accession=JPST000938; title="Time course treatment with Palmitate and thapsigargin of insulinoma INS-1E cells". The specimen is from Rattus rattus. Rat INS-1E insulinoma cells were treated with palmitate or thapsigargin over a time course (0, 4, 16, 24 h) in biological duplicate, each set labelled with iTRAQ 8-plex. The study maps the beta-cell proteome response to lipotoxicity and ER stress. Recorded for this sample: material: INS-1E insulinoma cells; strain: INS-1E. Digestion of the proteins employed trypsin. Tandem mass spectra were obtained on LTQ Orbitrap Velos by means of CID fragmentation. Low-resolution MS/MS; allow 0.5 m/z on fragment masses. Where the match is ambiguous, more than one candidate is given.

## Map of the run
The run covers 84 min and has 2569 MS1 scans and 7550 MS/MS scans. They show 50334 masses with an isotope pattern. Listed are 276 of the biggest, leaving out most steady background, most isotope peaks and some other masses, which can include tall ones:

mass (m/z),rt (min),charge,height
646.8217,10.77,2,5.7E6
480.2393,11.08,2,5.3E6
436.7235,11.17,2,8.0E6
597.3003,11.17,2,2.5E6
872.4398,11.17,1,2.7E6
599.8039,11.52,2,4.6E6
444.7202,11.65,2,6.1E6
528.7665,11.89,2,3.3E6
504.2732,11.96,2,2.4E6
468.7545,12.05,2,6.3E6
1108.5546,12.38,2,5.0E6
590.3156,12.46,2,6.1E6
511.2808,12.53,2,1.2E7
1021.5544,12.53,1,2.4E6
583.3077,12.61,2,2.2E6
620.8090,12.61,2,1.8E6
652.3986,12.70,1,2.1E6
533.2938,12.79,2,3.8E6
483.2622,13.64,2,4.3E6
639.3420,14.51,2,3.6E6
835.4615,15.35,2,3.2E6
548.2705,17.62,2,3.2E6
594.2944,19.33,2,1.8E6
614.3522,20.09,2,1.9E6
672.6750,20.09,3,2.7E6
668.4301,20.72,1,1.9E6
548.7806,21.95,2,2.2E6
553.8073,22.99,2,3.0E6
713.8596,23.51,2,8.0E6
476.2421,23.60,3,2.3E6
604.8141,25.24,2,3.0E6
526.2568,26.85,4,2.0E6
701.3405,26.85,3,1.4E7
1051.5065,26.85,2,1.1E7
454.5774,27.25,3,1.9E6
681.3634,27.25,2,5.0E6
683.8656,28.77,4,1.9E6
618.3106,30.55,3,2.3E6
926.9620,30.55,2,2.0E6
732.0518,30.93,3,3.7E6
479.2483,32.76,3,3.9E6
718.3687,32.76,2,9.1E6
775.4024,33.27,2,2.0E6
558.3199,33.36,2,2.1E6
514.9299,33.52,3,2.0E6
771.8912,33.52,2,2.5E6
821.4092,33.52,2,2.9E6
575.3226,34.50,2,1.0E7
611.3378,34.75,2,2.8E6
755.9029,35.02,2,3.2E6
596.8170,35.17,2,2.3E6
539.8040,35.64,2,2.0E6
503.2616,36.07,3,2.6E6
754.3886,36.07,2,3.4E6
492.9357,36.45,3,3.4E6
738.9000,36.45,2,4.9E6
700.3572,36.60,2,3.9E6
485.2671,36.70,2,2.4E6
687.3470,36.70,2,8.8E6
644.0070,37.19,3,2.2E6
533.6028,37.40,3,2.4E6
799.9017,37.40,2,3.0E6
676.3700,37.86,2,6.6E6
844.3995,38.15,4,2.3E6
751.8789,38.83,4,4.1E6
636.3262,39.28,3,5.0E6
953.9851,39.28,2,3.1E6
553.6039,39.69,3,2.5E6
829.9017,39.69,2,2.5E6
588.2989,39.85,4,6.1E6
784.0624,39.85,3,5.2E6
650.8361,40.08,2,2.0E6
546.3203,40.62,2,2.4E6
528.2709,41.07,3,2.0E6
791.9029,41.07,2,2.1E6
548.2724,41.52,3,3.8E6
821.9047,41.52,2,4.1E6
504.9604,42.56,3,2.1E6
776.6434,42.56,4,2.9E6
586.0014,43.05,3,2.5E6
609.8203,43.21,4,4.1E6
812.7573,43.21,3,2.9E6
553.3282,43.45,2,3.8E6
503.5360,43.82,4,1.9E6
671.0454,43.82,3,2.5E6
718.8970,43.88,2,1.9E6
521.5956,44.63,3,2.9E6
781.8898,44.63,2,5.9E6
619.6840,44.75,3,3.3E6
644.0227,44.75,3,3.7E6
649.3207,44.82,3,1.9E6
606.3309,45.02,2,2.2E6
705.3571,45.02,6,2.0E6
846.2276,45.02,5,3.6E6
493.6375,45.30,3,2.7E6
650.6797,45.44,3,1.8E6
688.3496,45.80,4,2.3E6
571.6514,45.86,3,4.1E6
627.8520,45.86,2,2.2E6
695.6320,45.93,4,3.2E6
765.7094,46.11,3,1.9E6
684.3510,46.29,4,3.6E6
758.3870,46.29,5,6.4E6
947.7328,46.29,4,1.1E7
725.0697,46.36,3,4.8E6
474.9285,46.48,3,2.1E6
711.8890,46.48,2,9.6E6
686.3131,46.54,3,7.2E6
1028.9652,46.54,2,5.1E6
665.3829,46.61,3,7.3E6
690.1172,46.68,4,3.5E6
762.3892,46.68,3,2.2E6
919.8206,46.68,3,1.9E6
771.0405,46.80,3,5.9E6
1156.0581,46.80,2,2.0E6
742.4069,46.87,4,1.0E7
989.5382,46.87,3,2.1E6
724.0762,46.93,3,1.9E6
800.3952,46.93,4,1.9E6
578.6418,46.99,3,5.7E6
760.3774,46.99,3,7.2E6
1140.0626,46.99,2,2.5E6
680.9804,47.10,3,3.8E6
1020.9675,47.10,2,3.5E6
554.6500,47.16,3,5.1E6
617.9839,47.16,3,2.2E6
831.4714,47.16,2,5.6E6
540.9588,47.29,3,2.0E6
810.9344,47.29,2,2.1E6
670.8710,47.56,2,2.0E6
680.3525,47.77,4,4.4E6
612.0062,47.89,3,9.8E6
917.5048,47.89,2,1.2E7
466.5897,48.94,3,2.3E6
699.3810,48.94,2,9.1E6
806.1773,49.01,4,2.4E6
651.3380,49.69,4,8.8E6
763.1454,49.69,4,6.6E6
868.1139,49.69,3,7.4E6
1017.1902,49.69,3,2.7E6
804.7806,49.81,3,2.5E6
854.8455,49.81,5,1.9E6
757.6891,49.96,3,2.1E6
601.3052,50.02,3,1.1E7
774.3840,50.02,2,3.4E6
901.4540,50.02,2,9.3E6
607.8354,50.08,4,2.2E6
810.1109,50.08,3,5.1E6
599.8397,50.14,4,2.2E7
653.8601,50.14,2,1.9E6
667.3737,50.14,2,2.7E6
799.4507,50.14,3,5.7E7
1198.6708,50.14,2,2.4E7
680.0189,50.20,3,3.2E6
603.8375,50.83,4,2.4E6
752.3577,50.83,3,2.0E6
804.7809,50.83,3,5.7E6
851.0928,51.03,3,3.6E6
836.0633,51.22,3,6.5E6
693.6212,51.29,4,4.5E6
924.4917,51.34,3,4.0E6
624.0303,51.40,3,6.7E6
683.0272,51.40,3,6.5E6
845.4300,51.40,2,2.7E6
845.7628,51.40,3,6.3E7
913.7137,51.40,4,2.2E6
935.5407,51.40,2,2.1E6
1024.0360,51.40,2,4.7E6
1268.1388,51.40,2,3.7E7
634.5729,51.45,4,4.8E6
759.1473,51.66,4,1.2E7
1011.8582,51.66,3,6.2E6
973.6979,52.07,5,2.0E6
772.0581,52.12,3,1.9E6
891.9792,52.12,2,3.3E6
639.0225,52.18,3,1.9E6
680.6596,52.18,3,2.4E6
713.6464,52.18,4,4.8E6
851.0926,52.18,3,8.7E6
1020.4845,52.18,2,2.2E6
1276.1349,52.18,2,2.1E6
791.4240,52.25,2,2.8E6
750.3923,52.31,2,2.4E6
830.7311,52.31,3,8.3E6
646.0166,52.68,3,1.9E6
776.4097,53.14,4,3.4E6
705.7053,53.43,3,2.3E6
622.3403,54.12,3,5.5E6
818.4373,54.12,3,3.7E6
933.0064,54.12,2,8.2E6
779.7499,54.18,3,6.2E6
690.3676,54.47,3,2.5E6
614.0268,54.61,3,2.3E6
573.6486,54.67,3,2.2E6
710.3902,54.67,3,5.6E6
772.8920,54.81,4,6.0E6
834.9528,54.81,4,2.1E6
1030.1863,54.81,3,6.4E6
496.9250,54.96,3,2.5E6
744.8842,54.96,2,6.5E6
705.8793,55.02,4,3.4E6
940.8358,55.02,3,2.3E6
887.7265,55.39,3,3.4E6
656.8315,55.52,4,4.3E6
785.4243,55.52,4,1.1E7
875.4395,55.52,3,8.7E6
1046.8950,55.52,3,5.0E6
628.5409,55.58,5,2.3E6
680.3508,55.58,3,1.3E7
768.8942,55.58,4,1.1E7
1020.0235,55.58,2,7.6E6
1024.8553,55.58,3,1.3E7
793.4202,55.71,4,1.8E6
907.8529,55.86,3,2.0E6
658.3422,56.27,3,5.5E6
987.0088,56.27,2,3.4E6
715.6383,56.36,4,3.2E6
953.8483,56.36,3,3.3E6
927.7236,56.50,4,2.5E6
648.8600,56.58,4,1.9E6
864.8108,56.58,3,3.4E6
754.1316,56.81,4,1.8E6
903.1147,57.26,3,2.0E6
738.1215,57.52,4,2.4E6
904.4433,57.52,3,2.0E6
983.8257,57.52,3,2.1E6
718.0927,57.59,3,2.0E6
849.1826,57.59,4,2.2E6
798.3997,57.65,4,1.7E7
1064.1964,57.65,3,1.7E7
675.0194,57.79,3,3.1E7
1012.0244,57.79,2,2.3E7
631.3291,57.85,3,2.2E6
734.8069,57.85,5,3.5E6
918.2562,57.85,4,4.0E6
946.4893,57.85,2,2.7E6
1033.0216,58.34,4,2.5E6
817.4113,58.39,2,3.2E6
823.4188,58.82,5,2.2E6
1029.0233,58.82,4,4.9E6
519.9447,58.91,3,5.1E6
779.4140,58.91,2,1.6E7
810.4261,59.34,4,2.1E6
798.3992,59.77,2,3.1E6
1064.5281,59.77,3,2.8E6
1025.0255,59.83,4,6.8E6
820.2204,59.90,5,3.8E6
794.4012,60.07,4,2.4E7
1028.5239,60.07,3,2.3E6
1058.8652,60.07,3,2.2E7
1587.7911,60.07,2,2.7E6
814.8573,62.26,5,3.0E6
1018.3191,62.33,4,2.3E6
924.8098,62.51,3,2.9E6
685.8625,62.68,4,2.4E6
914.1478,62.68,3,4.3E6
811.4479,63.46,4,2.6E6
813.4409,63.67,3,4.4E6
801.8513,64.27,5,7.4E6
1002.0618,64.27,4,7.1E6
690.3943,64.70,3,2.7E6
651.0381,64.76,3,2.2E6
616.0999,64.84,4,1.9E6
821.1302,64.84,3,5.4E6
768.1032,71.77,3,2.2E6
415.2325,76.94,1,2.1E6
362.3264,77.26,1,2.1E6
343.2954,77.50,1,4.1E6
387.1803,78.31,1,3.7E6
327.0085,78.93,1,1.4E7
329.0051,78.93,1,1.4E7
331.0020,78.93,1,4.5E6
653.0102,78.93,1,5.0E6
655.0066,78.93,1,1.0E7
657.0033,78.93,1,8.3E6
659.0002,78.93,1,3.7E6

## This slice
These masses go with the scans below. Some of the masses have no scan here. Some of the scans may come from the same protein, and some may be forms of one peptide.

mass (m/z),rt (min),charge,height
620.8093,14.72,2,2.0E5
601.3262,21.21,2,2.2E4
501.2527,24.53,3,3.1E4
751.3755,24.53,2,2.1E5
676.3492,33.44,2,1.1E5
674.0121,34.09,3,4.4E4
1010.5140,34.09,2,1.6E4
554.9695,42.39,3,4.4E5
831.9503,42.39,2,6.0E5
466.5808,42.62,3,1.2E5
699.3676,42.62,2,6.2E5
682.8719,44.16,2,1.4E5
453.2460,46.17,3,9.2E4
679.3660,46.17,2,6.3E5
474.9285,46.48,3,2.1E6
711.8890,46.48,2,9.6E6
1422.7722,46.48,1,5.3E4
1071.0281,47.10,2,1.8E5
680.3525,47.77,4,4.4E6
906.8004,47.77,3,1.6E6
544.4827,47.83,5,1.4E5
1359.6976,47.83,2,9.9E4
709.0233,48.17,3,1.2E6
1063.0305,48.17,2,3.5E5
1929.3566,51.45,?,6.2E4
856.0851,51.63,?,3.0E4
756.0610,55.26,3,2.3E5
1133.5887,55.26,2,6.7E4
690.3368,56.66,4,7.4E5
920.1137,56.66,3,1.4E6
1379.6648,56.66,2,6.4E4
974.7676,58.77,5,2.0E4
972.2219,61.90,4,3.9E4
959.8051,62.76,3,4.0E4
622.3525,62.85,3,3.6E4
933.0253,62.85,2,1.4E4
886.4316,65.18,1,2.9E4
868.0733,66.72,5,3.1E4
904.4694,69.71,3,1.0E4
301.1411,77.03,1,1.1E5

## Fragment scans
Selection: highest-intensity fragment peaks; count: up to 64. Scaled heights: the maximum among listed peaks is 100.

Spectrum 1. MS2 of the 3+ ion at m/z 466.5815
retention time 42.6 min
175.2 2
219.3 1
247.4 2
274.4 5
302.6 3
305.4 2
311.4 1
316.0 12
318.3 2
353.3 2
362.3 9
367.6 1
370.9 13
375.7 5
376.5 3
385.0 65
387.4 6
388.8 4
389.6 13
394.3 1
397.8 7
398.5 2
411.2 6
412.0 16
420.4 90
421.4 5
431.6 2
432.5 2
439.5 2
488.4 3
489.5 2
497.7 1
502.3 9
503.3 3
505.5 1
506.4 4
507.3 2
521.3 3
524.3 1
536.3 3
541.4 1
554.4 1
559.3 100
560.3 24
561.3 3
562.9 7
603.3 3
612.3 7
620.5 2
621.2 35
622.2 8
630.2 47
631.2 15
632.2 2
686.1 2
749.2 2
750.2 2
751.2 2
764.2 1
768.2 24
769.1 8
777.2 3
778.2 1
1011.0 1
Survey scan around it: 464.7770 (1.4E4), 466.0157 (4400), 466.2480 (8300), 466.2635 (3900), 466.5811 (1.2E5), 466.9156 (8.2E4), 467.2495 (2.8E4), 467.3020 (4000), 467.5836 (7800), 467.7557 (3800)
Annotation: 175.2 y1 | 274.4 y2 | 316.0 y6++ | 385.0 b4++ | 387.4 y3 | 389.6 y7++ | 411.2 b5-H2O++ | 420.4 b5++ or b1 | 502.3 y4 | 503.3 y4 iso1 | 506.4 b7++ | 559.3 y5 | 560.3 y5 iso1 | 562.9 b8++ | 621.2 b3 | 622.2 b3 iso1 | 630.2 y6 | 631.2 y6 iso1 | 768.2 b4 | 769.1 b4 iso1
Best hit: (itraq8)-DSNFAGDLVR, probability 99%

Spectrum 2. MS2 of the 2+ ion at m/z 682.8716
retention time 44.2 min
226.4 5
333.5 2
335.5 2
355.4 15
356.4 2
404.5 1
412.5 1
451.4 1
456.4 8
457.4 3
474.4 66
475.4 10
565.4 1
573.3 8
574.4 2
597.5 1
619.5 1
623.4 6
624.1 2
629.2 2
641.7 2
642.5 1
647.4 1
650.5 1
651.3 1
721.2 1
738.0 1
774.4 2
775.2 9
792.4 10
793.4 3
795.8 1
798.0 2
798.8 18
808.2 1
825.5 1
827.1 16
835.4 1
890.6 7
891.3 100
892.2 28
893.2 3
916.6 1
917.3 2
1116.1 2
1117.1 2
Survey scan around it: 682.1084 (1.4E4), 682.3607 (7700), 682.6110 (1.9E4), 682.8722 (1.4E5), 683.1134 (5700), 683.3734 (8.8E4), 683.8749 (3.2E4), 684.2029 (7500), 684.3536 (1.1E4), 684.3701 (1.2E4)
Annotation: 456.4 y4-H2O | 457.4 y4-H2O iso1 | 474.4 y4 | 475.4 y4 iso1 | 573.3 y5 | 574.4 y5 iso1 | 792.4 b4 | 793.4 b4 iso1 | 891.3 b5 | 892.2 b5 iso1
Best hit: (itraq8)-LM(ox)QVVPQET, probability 98%

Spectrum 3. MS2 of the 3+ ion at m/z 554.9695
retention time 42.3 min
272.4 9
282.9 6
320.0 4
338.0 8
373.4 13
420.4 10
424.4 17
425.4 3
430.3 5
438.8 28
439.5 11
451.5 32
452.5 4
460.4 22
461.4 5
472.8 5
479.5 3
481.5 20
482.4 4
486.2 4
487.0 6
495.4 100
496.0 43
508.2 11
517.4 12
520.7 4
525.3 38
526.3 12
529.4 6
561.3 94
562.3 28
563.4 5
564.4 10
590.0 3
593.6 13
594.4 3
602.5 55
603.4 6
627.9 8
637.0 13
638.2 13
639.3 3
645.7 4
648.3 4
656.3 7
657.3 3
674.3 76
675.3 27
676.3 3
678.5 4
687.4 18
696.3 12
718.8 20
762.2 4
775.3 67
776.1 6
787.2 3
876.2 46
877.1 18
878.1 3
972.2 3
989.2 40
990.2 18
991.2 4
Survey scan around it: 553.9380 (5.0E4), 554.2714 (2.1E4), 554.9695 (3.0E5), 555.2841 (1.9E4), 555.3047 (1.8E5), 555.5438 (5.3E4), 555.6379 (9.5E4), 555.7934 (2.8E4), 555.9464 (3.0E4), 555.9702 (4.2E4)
Annotation: 338.0 y6++ | 373.4 y3 | 420.4 b1 | 438.8 b5++ | 451.5 y8++ | 460.4 y4 | 461.4 y4 iso1 | 495.4 b6++ | 508.2 y9++ | 561.3 y5 | 562.3 y5 iso1 | 593.6 b8-H2O++ | 602.5 b8++ | 637.0 b9-H2O++ | 648.3 b3 | 674.3 y6 | 675.3 y6 iso1 | 687.4 b10-H2O++ | 696.3 b10++ | 876.2 b5 | 877.1 b5 iso1
Best hit: (itraq8)-DIDNNLITSTPR, probability 99%

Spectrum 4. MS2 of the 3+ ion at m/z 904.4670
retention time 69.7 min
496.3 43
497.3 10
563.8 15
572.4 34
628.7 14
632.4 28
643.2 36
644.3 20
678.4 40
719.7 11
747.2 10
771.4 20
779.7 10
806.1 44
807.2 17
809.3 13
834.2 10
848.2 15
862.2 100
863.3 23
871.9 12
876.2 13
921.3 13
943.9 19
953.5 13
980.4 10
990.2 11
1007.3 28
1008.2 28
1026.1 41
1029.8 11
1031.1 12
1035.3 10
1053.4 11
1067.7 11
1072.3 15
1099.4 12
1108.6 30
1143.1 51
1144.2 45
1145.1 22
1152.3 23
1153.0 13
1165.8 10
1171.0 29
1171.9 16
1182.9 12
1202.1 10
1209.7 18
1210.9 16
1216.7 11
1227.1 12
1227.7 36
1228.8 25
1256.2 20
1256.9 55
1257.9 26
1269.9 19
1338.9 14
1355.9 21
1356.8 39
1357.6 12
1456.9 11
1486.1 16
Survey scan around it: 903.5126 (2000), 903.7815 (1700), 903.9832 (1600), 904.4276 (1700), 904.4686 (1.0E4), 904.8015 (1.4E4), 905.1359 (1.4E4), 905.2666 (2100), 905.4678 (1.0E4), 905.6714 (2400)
Annotation: 496.3 y4 | 497.3 y4 iso1 | 572.4 b8++ | 632.4 b3 | 643.2 y5 | 644.3 y5 iso1 | 678.4 b10++ | 771.4 b12++ | 806.1 y6 | 807.2 y6 iso1 | 953.5 b15++ | 990.2 y17++ | 1026.1 b16-H2O++ | 1035.3 b16++ | 1108.6 b17++ | 1143.1 b18-H2O++ | 1152.3 b18++ | 1227.7 y10 | 1228.8 y10 iso1 | 1256.9 b9 | 1257.9 b9 iso1 | 1355.9 b10 | 1356.8 y11 | 1357.6 y11 iso1
Best hit: (itraq8)-DVLTEPLAIVEGYNSYFSFSR, probability 99%

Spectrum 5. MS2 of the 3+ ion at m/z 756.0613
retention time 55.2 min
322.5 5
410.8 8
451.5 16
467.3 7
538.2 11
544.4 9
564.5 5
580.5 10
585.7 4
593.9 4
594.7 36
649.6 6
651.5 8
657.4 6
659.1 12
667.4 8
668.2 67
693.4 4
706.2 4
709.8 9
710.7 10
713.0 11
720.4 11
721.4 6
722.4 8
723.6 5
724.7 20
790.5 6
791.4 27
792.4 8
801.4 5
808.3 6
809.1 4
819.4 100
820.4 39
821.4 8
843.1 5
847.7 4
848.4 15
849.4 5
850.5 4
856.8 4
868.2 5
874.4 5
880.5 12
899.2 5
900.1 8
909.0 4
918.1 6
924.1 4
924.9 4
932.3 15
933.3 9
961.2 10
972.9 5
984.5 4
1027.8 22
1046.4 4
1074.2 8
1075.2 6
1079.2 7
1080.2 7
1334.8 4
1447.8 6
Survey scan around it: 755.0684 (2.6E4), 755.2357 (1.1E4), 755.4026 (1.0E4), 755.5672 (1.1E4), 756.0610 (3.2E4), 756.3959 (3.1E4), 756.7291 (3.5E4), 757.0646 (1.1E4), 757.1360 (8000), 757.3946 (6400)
Annotation: 594.7 b9++ | 651.5 y5 | 659.1 b10-H2O++ | 668.2 b10++ | 709.8 y12++ | 720.4 b4 | 721.4 b4 iso1 | 722.4 y6 | 723.6 y6 iso1 | 724.7 b11++ | 791.4 b5 | 792.4 b5 iso1 | 801.4 y7-H2O | 819.4 y7 | 820.4 y7 iso1 | 848.4 b6 | 849.4 b6 iso1 | 932.3 y8 | 933.3 y8 iso1 | 972.9 b16++ | 1334.8 b10 | 1447.8 b11
Best hit: (itraq8)-TQDAAGPELM(ox)LPASIEFR, probability 99%

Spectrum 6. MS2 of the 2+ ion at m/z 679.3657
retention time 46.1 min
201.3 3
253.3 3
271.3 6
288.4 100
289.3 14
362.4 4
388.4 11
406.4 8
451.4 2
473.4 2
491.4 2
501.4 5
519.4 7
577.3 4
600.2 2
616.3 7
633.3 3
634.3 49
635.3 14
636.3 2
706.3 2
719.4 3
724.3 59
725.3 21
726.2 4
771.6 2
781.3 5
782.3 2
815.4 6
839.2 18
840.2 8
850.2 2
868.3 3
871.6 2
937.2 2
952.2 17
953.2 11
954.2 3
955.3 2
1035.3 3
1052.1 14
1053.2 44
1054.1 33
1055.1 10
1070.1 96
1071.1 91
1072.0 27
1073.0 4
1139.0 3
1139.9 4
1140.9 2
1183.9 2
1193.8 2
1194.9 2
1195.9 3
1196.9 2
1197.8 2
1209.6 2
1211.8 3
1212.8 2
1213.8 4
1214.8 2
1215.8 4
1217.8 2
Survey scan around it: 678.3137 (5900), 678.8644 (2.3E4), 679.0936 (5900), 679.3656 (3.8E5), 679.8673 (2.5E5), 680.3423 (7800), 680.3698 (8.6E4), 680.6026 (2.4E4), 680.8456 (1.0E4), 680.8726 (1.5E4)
Annotation: 288.4 y2 | 406.4 b1 | 491.4 a2 | 501.4 b2-H2O | 519.4 b2 | 577.3 y5 | 616.3 b3-H2O | 634.3 b3 | 635.3 b3 iso1 | 706.3 y6-H2O | 724.3 y6 | 725.3 y6 iso1 | 781.3 b4 | 782.3 b4 iso1 | 839.2 y7 | 840.2 y7 iso1 | 868.3 b5 | 952.2 y8 | 953.2 y8 iso1
Best hit: (itraq8)-TIDFSSDLR, probability 99%

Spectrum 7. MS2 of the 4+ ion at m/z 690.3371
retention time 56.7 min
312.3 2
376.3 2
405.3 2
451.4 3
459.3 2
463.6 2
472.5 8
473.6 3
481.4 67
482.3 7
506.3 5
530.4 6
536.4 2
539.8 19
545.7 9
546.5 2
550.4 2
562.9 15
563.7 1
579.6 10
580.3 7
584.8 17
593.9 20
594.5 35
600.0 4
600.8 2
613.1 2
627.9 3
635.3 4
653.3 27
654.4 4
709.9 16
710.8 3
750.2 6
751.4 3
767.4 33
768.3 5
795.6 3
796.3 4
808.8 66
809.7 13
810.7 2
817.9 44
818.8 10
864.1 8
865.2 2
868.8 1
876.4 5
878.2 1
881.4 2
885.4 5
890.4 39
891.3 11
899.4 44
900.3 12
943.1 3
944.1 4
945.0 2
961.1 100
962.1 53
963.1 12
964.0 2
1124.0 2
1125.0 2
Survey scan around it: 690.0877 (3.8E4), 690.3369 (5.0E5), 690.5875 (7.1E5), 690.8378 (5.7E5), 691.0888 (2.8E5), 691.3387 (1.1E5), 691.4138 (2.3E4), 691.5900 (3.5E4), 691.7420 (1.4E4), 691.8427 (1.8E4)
Annotation: 481.4 y8++ | 562.9 y9++ | 579.6 b8++ | 613.1 y10++ | 635.3 y5 | 653.3 b9++ or a3 | 709.9 b10++ | 750.2 y6 | 767.4 b11++ | 808.8 b12-H2O++ | 817.9 b12++ | 864.1 y7 | 865.2 y7 iso1 | 890.4 b13-H2O++ | 899.4 b13++ | 961.1 y8 | 962.1 y8 iso1
Best hit: (itraq8)-DNFHGLAVFLDTYPNDETTER, probability 99%

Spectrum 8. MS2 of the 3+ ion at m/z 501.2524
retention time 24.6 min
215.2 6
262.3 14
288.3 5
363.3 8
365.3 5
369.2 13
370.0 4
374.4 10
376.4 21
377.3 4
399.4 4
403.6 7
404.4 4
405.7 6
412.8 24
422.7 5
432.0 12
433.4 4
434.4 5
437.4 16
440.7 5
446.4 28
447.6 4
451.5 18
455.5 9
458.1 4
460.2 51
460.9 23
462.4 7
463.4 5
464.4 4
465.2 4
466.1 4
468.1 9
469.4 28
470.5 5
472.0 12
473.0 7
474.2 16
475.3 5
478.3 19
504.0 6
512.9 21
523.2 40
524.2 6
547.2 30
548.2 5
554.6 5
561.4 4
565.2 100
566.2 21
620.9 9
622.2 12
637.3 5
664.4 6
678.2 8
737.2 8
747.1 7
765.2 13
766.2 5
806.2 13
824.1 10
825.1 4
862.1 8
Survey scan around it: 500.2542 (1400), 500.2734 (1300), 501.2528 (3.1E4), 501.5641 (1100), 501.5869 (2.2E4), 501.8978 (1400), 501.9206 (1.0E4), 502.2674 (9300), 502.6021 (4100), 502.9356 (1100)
Annotation: 262.3 y2 or b2++ | 363.3 y3 | 376.4 b1 | 377.3 b1 iso1 | 412.8 b5++ | 440.7 y8++ | 460.2 b6-H2O++ or y4-H2O | 469.4 b6++ | 478.3 y4 | 512.9 b7++ | 523.2 b2 | 524.2 b2 iso1 | 565.2 y5 | 566.2 y5 iso1 | 620.9 b9++ | 622.2 b3 | 664.4 b10++ | 678.2 y6 | 737.2 b4 | 765.2 y7 | 766.2 y7 iso1
Best hit: (itraq8)-AM(ox)VDSLSDTSR, probability 99%

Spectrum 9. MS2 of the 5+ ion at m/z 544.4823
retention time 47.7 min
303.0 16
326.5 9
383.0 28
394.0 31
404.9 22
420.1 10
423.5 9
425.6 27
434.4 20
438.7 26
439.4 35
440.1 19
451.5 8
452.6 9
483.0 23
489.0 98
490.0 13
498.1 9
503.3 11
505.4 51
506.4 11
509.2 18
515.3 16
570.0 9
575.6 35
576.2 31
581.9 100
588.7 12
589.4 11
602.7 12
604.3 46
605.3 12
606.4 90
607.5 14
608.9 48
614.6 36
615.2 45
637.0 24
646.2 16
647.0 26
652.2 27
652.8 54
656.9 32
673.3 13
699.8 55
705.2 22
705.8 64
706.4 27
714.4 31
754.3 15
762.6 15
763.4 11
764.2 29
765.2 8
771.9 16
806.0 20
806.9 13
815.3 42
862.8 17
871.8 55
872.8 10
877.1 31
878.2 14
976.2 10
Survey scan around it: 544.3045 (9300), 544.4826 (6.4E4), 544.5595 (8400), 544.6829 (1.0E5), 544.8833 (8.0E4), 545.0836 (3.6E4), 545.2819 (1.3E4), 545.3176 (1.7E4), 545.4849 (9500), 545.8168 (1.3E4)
Annotation: 505.4 b2 | 506.4 b2 iso1 | 576.2 a3 | 581.9 y12+++ | 604.3 b3 | 605.3 b3 iso1 | 606.4 y7++ | 614.6 y13+++ | 646.2 b9++ | 656.9 y8++ | 714.4 y9++ | 754.3 b11++ | 764.2 b4 | 765.2 b4 iso1 | 771.9 y10++ | 815.3 y11++ | 871.8 y12++
Best hit: (itraq8)-EAVC(cam)IVLSDDTC(cam)SDEK(itraq8)IR, probability 99%

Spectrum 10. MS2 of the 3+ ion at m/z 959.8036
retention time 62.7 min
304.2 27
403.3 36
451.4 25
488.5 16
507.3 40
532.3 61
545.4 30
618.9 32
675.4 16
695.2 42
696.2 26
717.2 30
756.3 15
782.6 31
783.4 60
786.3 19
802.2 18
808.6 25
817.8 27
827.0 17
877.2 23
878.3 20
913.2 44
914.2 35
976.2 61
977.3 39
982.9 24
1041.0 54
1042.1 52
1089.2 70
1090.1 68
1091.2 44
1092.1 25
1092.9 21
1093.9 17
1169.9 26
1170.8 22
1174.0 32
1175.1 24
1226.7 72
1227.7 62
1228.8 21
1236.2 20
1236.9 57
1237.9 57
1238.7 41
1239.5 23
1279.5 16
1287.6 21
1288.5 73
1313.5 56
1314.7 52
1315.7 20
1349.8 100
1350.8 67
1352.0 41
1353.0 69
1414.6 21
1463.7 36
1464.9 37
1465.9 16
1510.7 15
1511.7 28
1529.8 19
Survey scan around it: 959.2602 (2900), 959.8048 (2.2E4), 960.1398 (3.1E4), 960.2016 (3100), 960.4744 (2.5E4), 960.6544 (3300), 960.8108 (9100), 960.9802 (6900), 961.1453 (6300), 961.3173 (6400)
Annotation: 304.2 y2 | 403.3 y3 | 507.3 b2 | 532.3 y4 | 545.4 b7++ | 675.4 b9++ | 695.2 y5 | 717.2 b4 | 783.4 b11++ | 877.2 b5 | 913.2 y6 | 982.9 b15++ | 1174.0 b17++ | 1226.7 y9 | 1227.7 y9 iso1 | 1237.9 b18++ | 1287.6 b19++ | 1313.5 y10 | 1314.7 y10 iso1 | 1349.8 b9 | 1350.8 b9 iso1 | 1414.6 y11 | 1463.7 b10 | 1464.9 b10 iso1
Best hit: (itraq8)-SDPLC(cam)VLFLNTSGQQW(diox)YEVER, probability 90%

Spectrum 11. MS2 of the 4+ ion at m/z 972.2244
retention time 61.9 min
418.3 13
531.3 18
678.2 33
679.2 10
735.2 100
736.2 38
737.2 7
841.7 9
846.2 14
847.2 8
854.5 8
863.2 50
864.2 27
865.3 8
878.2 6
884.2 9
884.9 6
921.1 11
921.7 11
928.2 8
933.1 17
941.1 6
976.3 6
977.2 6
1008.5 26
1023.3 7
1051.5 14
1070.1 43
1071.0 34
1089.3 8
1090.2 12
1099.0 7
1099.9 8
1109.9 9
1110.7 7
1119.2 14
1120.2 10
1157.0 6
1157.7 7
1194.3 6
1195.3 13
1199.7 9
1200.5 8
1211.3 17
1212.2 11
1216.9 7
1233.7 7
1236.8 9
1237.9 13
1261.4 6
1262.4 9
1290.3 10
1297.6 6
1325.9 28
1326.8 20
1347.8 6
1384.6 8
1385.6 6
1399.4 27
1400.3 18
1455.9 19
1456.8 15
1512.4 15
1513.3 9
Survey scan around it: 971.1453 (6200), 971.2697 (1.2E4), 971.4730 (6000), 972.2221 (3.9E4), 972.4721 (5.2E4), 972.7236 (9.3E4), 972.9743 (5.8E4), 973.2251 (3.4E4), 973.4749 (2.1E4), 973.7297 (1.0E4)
Annotation: 418.3 y3 | 531.3 y4 | 678.2 y5 | 679.2 y5 iso1 | 735.2 y6 | 736.2 y6 iso1 | 863.2 y7 | 864.2 y7 iso1 | 884.2 b24+++ | 921.7 b19++ | 928.2 b9 | 933.1 b25+++ | 976.3 y8 | 1008.5 b27+++ | 1070.1 b29+++ | 1089.3 y28+++ or y9 | 1119.2 b30+++ | 1157.0 b31+++ | 1199.7 b32+++ or y18-NH3++ | 1211.3 b21++ | 1236.8 y10 | 1237.9 b33+++ | 1261.4 b22++ | 1290.3 b23++ | 1297.6 b14 | 1325.9 b24++ | 1384.6 b15 | 1385.6 b15 iso1 | 1399.4 b25++ | 1455.9 b26++ | 1512.4 b27++
Best hit: (ac)-M(ox)DGSGDHLGGGGPTSSEQIM(ox)K(itraq8)TGAFLLQGFIQDR, probability 98%

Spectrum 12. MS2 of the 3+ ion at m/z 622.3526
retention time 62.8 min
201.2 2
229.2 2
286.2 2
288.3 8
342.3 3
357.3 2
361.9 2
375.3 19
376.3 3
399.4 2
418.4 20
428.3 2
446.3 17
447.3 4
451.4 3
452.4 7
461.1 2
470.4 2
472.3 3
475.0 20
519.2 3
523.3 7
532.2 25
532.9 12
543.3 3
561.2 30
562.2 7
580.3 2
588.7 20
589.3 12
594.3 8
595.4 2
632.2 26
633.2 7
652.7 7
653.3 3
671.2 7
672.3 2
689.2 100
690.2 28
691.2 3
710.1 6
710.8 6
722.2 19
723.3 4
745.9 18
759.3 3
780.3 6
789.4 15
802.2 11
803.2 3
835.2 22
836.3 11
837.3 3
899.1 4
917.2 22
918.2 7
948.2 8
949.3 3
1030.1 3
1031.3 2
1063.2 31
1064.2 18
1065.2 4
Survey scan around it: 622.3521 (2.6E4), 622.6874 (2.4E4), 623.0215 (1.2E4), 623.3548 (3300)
Annotation: 375.3 y3 | 376.3 y3 iso1 | 418.4 b5++ | 446.3 y4 | 447.3 y4 iso1 | 532.2 b7++ | 561.2 y5 | 562.2 y5 iso1 | 588.7 b8++ | 594.3 b3 | 595.4 b3 iso1 | 632.2 y6 | 633.2 y6 iso1 | 652.7 b10++ | 689.2 y7 | 690.2 y7 iso1 | 722.2 b4 | 723.3 b4 iso1 | 745.9 b12++ | 780.3 b13-H2O++ | 789.4 b13++ | 802.2 y8 | 803.2 y8 iso1 | 835.2 b5 | 836.3 b5 iso1 | 917.2 y9 | 918.2 y9 iso1 | 948.2 b6 | 949.3 b6 iso1 | 1063.2 b7 | 1064.2 b7 iso1
Best hit: (itraq8)-FAAQLIDLGADASLR, probability 99%

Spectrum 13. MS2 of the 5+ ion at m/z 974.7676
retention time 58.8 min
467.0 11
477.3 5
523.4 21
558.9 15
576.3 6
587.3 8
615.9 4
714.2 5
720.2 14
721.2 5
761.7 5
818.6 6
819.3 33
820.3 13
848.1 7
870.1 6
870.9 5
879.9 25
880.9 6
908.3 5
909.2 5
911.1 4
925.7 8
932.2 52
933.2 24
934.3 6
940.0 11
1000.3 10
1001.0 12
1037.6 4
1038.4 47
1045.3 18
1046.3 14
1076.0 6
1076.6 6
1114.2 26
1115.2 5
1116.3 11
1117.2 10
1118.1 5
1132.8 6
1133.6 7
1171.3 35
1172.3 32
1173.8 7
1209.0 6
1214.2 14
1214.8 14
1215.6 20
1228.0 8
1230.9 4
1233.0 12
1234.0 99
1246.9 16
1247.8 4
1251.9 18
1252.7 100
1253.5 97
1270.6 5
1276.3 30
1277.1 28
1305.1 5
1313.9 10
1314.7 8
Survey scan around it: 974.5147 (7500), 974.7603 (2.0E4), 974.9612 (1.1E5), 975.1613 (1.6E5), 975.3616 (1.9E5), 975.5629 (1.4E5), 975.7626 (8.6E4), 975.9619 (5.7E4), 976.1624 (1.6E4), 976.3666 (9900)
Annotation: 576.3 b3 | 587.3 b10++ | 720.2 b5 | 721.2 b5 iso1 | 819.3 b6 | 820.3 b6 iso1 | 932.2 b7 | 933.2 b7 iso1 | 940.0 y12++ | 1038.4 y20+++ | 1045.3 b8 | 1046.3 b8 iso1 | 1116.3 b9 | 1171.3 y24+++ or b21-H2O++ | 1233.0 y26+++ | 1251.9 y27+++
Best hit: (itraq8)-GDVSGVLIAGGENGNIILYDPSK(itraq8)IIAGDK(itraq8)EVVIAQK(itraq8), probability 99%

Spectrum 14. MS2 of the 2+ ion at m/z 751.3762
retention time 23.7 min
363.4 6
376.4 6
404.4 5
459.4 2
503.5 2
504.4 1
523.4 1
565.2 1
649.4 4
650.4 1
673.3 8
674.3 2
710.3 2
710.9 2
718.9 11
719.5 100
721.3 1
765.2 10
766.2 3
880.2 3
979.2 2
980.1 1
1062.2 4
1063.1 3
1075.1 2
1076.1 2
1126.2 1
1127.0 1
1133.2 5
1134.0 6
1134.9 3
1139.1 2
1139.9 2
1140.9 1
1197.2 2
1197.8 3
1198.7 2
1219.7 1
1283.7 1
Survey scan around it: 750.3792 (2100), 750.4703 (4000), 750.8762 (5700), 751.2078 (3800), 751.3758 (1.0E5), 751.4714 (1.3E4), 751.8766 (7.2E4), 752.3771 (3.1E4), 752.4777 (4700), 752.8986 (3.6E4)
Annotation: 719.5 b4-H2O | 765.2 y7 | 766.2 y7 iso1 | 880.2 y8 | 979.2 y9 | 980.1 y9 iso1
Best hit: (itraq8)-AM(ox)VDSLSDTSR, probability 99%

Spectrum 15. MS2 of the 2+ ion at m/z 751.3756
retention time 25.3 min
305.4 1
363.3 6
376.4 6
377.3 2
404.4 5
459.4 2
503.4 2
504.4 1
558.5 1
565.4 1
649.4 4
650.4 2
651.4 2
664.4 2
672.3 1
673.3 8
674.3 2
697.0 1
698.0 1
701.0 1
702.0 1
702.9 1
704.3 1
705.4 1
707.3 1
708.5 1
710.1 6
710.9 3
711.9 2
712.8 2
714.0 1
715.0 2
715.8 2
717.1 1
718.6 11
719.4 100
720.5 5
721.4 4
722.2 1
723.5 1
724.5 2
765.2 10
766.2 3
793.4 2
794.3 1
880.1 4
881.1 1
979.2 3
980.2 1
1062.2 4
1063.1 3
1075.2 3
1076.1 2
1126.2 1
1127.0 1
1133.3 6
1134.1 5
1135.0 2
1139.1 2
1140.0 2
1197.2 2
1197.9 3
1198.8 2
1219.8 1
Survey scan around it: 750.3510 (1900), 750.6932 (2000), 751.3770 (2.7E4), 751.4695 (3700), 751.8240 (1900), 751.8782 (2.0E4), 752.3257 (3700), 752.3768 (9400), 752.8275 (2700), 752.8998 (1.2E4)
Same neutral mass as scan 8, at another charge. Shared peaks include scan 8's b1, y3 and y7.
Annotation: 363.3 y3 | 376.4 b1 | 377.3 b1 iso1 | 719.4 b4-H2O | 720.5 b4-H2O iso1 | 765.2 y7 | 766.2 y7 iso1
Best hit: (itraq8)-AM(ox)VDSLSDTSR, probability 98%

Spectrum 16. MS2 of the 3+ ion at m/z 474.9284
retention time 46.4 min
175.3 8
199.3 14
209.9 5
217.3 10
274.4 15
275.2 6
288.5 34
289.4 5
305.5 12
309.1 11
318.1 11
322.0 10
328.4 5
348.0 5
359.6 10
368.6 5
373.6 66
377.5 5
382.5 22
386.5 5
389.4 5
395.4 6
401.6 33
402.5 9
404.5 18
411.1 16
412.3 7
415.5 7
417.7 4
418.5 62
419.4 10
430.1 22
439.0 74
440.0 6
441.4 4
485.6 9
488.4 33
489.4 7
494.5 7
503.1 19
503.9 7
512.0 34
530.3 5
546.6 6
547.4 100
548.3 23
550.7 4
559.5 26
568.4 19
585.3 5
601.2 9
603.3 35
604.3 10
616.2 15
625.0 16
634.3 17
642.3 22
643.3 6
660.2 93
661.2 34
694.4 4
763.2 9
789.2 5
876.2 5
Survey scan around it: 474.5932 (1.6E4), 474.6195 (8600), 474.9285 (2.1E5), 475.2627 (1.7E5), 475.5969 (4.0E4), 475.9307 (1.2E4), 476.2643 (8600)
Annotation: 175.3 y1 | 288.5 y2 | 322.0 y6-H2O++ | 395.4 y7++ | 401.6 y3 or b5-H2O++ | 411.1 b5++ | 418.5 b1 | 419.4 b1 iso1 | 439.0 y8++ | 488.4 y4 | 489.4 y4 iso1 | 503.1 y9++ or b7-H2O++ | 512.0 b7++ | 547.4 b2 | 548.3 b2 iso1 | 559.5 b8-H2O++ | 568.4 b8++ | 603.3 y5 | 604.3 y5 iso1 | 625.0 b9++ | 634.3 b3 | 660.2 y6 | 661.2 y6 iso1
Best hit: (itraq8)-LESEGDSLLR, probability 99%

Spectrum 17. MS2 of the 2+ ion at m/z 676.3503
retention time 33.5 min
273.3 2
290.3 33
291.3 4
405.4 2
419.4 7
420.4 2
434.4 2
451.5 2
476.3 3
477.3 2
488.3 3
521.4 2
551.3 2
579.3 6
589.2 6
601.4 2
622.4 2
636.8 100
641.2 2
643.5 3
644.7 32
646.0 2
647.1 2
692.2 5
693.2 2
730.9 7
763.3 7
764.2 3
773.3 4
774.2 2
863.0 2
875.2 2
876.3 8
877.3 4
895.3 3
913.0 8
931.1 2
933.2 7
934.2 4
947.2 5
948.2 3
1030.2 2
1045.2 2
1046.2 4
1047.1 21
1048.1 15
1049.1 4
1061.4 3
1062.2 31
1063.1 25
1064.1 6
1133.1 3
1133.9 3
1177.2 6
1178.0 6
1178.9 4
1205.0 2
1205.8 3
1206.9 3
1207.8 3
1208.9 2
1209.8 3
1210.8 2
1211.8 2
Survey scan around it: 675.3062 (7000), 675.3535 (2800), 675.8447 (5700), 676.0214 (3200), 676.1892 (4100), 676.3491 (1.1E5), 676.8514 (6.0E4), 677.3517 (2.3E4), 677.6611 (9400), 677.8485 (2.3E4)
Annotation: 290.3 y2 | 551.3 a2 | 579.3 b2 | 589.2 y5 | 692.2 b3 | 693.2 b3 iso1 | 763.3 b4 | 764.2 b4 iso1 | 773.3 y7 | 774.2 y7 iso1 | 876.3 b5 | 877.3 b5 iso1 | 933.2 y8 | 934.2 y8 iso1 | 1062.2 b7 | 1063.1 b7 iso1
Best hit: (itraq8)-NC(cam)LALADDR, probability 99%

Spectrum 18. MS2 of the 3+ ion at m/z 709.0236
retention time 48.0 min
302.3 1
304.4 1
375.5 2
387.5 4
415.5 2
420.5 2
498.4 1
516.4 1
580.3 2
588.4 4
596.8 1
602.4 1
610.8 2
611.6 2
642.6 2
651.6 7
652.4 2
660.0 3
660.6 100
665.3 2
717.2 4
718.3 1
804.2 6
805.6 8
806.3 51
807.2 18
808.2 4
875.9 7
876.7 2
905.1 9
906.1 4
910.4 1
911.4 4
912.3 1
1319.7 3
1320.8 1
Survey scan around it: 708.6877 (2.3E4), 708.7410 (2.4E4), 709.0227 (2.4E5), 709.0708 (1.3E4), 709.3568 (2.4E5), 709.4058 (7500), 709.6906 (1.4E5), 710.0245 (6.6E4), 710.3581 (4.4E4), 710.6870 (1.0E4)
Annotation: 580.3 b2 | 588.4 y5 | 610.8 b8++ | 660.6 y12++ | 717.2 y6 | 718.3 y6 iso1 | 804.2 y7 | 806.3 b4 | 807.2 b4 iso1 | 875.9 b13++ | 905.1 y8 | 906.1 y8 iso1 | 911.4 b14++ | 1319.7 y12 | 1320.8 y12 iso1
Best hit: (itraq8)-DC(cam)LIPM(ox)GITSENVAER, probability 99%

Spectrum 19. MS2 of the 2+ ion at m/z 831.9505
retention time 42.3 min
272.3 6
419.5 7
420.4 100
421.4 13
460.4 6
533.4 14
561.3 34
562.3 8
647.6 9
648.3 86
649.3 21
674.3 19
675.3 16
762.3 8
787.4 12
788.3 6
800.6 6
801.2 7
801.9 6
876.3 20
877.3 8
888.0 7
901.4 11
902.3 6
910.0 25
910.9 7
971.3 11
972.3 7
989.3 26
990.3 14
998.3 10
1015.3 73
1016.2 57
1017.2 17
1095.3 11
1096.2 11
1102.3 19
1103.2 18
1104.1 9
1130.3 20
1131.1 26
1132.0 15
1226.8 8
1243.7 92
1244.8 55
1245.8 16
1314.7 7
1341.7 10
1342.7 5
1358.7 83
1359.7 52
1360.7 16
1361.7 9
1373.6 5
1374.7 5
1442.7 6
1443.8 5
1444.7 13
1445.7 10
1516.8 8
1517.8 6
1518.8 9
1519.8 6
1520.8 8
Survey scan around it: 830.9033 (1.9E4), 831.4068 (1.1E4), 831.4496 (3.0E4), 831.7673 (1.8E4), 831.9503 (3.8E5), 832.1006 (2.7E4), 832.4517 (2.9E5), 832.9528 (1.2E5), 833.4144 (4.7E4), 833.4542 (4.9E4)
The same neutral mass as scan 3, at another charge and at about the same time. The peaks in common include scan 3's b1, b3, b5, y4, y5 and y6.
Annotation: 272.3 y2 | 420.4 b1 | 421.4 b1 iso1 | 460.4 y4 | 533.4 b2 | 561.3 y5 | 562.3 y5 iso1 | 648.3 b3 | 649.3 b3 iso1 | 674.3 y6 | 762.3 b4 | 787.4 y7 | 788.3 y7 iso1 | 876.3 b5 | 877.3 b5 iso1 | 901.4 y8 | 902.3 y8 iso1 | 971.3 b6-H2O | 989.3 b6 | 990.3 b6 iso1 | 1015.3 y9 | 1016.2 y9 iso1 | 1102.3 b7 | 1130.3 y10 | 1243.7 y11 | 1244.8 y11 iso1 | 1373.6 b10-H2O
Best hit: (itraq8)-DIDNNLITSTPR, probability 99%

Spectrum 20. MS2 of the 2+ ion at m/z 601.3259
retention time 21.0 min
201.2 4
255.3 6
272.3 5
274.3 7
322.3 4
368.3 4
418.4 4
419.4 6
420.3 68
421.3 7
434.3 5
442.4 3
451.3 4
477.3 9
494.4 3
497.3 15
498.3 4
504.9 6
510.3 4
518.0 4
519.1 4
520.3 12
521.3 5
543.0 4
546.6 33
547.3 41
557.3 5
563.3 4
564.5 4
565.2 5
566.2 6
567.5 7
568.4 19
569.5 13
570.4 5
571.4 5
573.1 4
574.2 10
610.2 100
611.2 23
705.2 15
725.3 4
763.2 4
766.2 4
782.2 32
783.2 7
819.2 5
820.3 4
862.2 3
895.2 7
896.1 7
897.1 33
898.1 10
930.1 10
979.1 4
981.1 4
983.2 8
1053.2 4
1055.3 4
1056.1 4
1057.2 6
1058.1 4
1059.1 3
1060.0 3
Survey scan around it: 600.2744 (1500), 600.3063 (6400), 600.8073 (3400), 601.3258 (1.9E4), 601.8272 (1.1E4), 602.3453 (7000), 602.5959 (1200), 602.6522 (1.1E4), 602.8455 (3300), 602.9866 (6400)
Annotation: 420.3 b1 | 421.3 b1 iso1 | 477.3 b2 | 497.3 y4 | 498.3 y4 iso1 | 574.2 b3-H2O | 610.2 y5 | 611.2 y5 iso1 | 705.2 b4 | 725.3 y6 | 782.2 y7 | 783.2 y7 iso1 | 930.1 b6
Best hit: (itraq8)-DGDLPQPR, probability 98%

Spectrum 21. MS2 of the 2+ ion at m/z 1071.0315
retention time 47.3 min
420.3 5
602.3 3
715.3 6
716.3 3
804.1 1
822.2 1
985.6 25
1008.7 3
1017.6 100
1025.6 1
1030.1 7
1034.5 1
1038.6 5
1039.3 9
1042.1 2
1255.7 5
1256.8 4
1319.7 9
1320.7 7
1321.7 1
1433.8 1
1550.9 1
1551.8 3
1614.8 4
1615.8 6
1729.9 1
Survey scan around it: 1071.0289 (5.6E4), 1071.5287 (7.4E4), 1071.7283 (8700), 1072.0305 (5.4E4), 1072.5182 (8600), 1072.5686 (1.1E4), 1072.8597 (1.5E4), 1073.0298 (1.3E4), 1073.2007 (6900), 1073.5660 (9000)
Annotation: 420.3 b1 | 1038.6 a6 | 1319.7 b9-H2O | 1320.7 b9-H2O iso1
Best hit: (itraq8)-DC(cam)LIPM(diox)GITSENVAER, probability 30%

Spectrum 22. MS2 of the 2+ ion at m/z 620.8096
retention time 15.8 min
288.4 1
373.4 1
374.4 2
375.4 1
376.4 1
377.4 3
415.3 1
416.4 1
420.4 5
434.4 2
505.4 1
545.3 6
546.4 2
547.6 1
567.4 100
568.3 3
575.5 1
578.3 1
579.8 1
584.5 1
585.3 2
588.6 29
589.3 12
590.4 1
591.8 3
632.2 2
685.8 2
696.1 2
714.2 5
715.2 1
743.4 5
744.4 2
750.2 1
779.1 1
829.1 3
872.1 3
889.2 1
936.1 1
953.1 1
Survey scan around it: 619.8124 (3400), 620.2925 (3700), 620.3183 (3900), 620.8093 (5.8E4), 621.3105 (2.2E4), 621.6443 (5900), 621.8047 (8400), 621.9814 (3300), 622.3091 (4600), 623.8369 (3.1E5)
Annotation: 434.4 b1 | 545.3 y4 | 546.4 y4 iso1
Best hit: (itraq8)-EM(ox)DEQIR, probability 55%

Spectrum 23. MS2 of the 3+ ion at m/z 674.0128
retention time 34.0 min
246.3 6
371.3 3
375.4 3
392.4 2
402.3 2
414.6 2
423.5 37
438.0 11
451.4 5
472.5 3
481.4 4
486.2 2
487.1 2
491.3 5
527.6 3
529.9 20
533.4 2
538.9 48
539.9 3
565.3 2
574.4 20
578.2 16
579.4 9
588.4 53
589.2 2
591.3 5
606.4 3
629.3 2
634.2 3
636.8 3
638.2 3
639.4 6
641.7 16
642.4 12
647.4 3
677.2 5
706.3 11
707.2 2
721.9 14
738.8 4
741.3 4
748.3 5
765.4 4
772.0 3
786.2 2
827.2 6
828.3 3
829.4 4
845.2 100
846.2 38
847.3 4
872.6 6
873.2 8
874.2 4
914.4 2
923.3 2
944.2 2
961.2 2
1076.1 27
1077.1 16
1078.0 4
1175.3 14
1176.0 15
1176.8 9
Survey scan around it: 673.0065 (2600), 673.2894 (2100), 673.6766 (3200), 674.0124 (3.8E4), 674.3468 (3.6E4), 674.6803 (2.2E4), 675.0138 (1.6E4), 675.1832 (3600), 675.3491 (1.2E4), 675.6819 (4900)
Annotation: 392.4 b1 | 423.5 y8++ | 438.0 b6++ | 491.3 y4 | 529.9 b8-H2O++ or y10++ | 538.9 b8++ | 578.2 y5 | 588.4 b9++ | 591.3 b3 | 636.8 b10++ | 677.2 y6 | 706.3 b4 | 707.2 b4 iso1 | 721.9 b12++ | 748.3 y7 | 765.4 b13++ | 829.4 b14++ | 845.2 y8 | 846.2 y8 iso1
Best hit: (itraq8)-SAQDPASDVPAVSQSTR, probability 99%

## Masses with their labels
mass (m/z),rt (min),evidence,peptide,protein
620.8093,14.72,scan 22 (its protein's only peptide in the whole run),(itraq8)-EM(ox)DEQIR (uncertain),"Tpm3, if the peptide is right (rests on one peptide)"
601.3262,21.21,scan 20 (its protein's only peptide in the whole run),(itraq8)-DGDLPQPR,Tpbgl (rests on one peptide)
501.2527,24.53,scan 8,(itraq8)-AM(ox)VDSLSDTSR,Etl4
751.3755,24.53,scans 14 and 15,(itraq8)-AM(ox)VDSLSDTSR,Etl4
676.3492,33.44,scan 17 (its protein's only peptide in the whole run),(itraq8)-NC(cam)LALADDR,Macroh2a1 (rests on one peptide)
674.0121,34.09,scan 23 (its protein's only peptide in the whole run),(itraq8)-SAQDPASDVPAVSQSTR,Apc (rests on one peptide)
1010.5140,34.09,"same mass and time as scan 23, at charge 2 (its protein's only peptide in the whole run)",(itraq8)-SAQDPASDVPAVSQSTR,Apc (rests on one peptide)
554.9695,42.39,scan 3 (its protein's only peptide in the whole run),(itraq8)-DIDNNLITSTPR,Ctdspl2 (rests on one peptide)
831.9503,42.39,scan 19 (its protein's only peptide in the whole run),(itraq8)-DIDNNLITSTPR,Ctdspl2 (rests on one peptide)
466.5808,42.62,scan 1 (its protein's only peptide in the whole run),(itraq8)-DSNFAGDLVR,Ddx42 (rests on one peptide)
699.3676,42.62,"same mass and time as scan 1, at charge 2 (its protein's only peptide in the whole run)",(itraq8)-DSNFAGDLVR,Ddx42 (rests on one peptide)
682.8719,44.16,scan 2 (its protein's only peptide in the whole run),(itraq8)-LM(ox)QVVPQET,Slc7a5 (rests on one peptide)
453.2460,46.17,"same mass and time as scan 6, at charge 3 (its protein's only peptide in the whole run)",(itraq8)-TIDFSSDLR,Lats1 (rests on one peptide)
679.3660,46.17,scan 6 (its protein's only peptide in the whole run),(itraq8)-TIDFSSDLR,Lats1 (rests on one peptide)
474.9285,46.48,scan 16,(itraq8)-LESEGDSLLR,Sec31a
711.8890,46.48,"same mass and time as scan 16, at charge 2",(itraq8)-LESEGDSLLR,Sec31a
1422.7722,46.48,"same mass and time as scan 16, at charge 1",(itraq8)-LESEGDSLLR,Sec31a
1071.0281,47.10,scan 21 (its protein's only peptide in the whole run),(itraq8)-DC(cam)LIPM(diox)GITSENVAER (only a guess),"Acaa1a (or a close relative), if the peptide is right (rests on one peptide)"
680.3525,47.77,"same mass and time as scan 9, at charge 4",(itraq8)-EAVC(cam)IVLSDDTC(cam)SDEK(itraq8)IR,Vcp
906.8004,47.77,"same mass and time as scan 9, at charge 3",(itraq8)-EAVC(cam)IVLSDDTC(cam)SDEK(itraq8)IR,Vcp
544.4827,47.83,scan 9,(itraq8)-EAVC(cam)IVLSDDTC(cam)SDEK(itraq8)IR,Vcp
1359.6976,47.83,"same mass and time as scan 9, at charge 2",(itraq8)-EAVC(cam)IVLSDDTC(cam)SDEK(itraq8)IR,Vcp
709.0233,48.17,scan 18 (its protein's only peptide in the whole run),(itraq8)-DC(cam)LIPM(ox)GITSENVAER,Acaa1a (or a close relative) (rests on one peptide)
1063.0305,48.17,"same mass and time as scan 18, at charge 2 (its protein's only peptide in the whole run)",(itraq8)-DC(cam)LIPM(ox)GITSENVAER,Acaa1a (or a close relative) (rests on one peptide)
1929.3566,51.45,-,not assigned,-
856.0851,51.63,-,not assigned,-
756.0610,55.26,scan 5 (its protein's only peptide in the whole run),(itraq8)-TQDAAGPELM(ox)LPASIEFR,Afdn (rests on one peptide)
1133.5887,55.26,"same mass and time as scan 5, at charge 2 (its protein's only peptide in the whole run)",(itraq8)-TQDAAGPELM(ox)LPASIEFR,Afdn (rests on one peptide)
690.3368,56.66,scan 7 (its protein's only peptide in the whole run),(itraq8)-DNFHGLAVFLDTYPNDETTER,Lman2 (rests on one peptide)
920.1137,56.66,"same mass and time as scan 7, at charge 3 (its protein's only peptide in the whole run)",(itraq8)-DNFHGLAVFLDTYPNDETTER,Lman2 (rests on one peptide)
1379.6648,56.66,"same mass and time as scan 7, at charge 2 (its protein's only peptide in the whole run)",(itraq8)-DNFHGLAVFLDTYPNDETTER,Lman2 (rests on one peptide)
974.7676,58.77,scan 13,(itraq8)-GDVSGVLIAGGENGNIILYDPSK(itraq8)IIAGDK(itraq8)EVVIAQK(itraq8),Sec31a
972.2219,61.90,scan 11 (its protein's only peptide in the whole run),(ac)-M(ox)DGSGDHLGGGGPTSSEQIM(ox)K(itraq8)TGAFLLQGFIQDR,Apoptosis regulator BAX (A6JB36) (rests on one peptide)
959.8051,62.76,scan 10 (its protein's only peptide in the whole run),(itraq8)-SDPLC(cam)VLFLNTSGQQW(diox)YEVER,Cpne3 (rests on one peptide)
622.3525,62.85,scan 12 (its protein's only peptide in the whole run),(itraq8)-FAAQLIDLGADASLR,Clip4 (rests on one peptide)
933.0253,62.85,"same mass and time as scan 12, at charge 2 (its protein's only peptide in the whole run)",(itraq8)-FAAQLIDLGADASLR,Clip4 (rests on one peptide)
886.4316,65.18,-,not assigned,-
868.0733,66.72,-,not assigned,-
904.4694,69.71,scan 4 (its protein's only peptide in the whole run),(itraq8)-DVLTEPLAIVEGYNSYFSFSR,Apex2 (rests on one peptide)
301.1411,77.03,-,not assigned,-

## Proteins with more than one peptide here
- Scans 13 and 16: 2 peptides of Protein transport protein Sec31A (Sec31a, Q9Z2Q1, Rattus norvegicus). These scans cover residues 83-118 and 676-685 of its 1249 residues.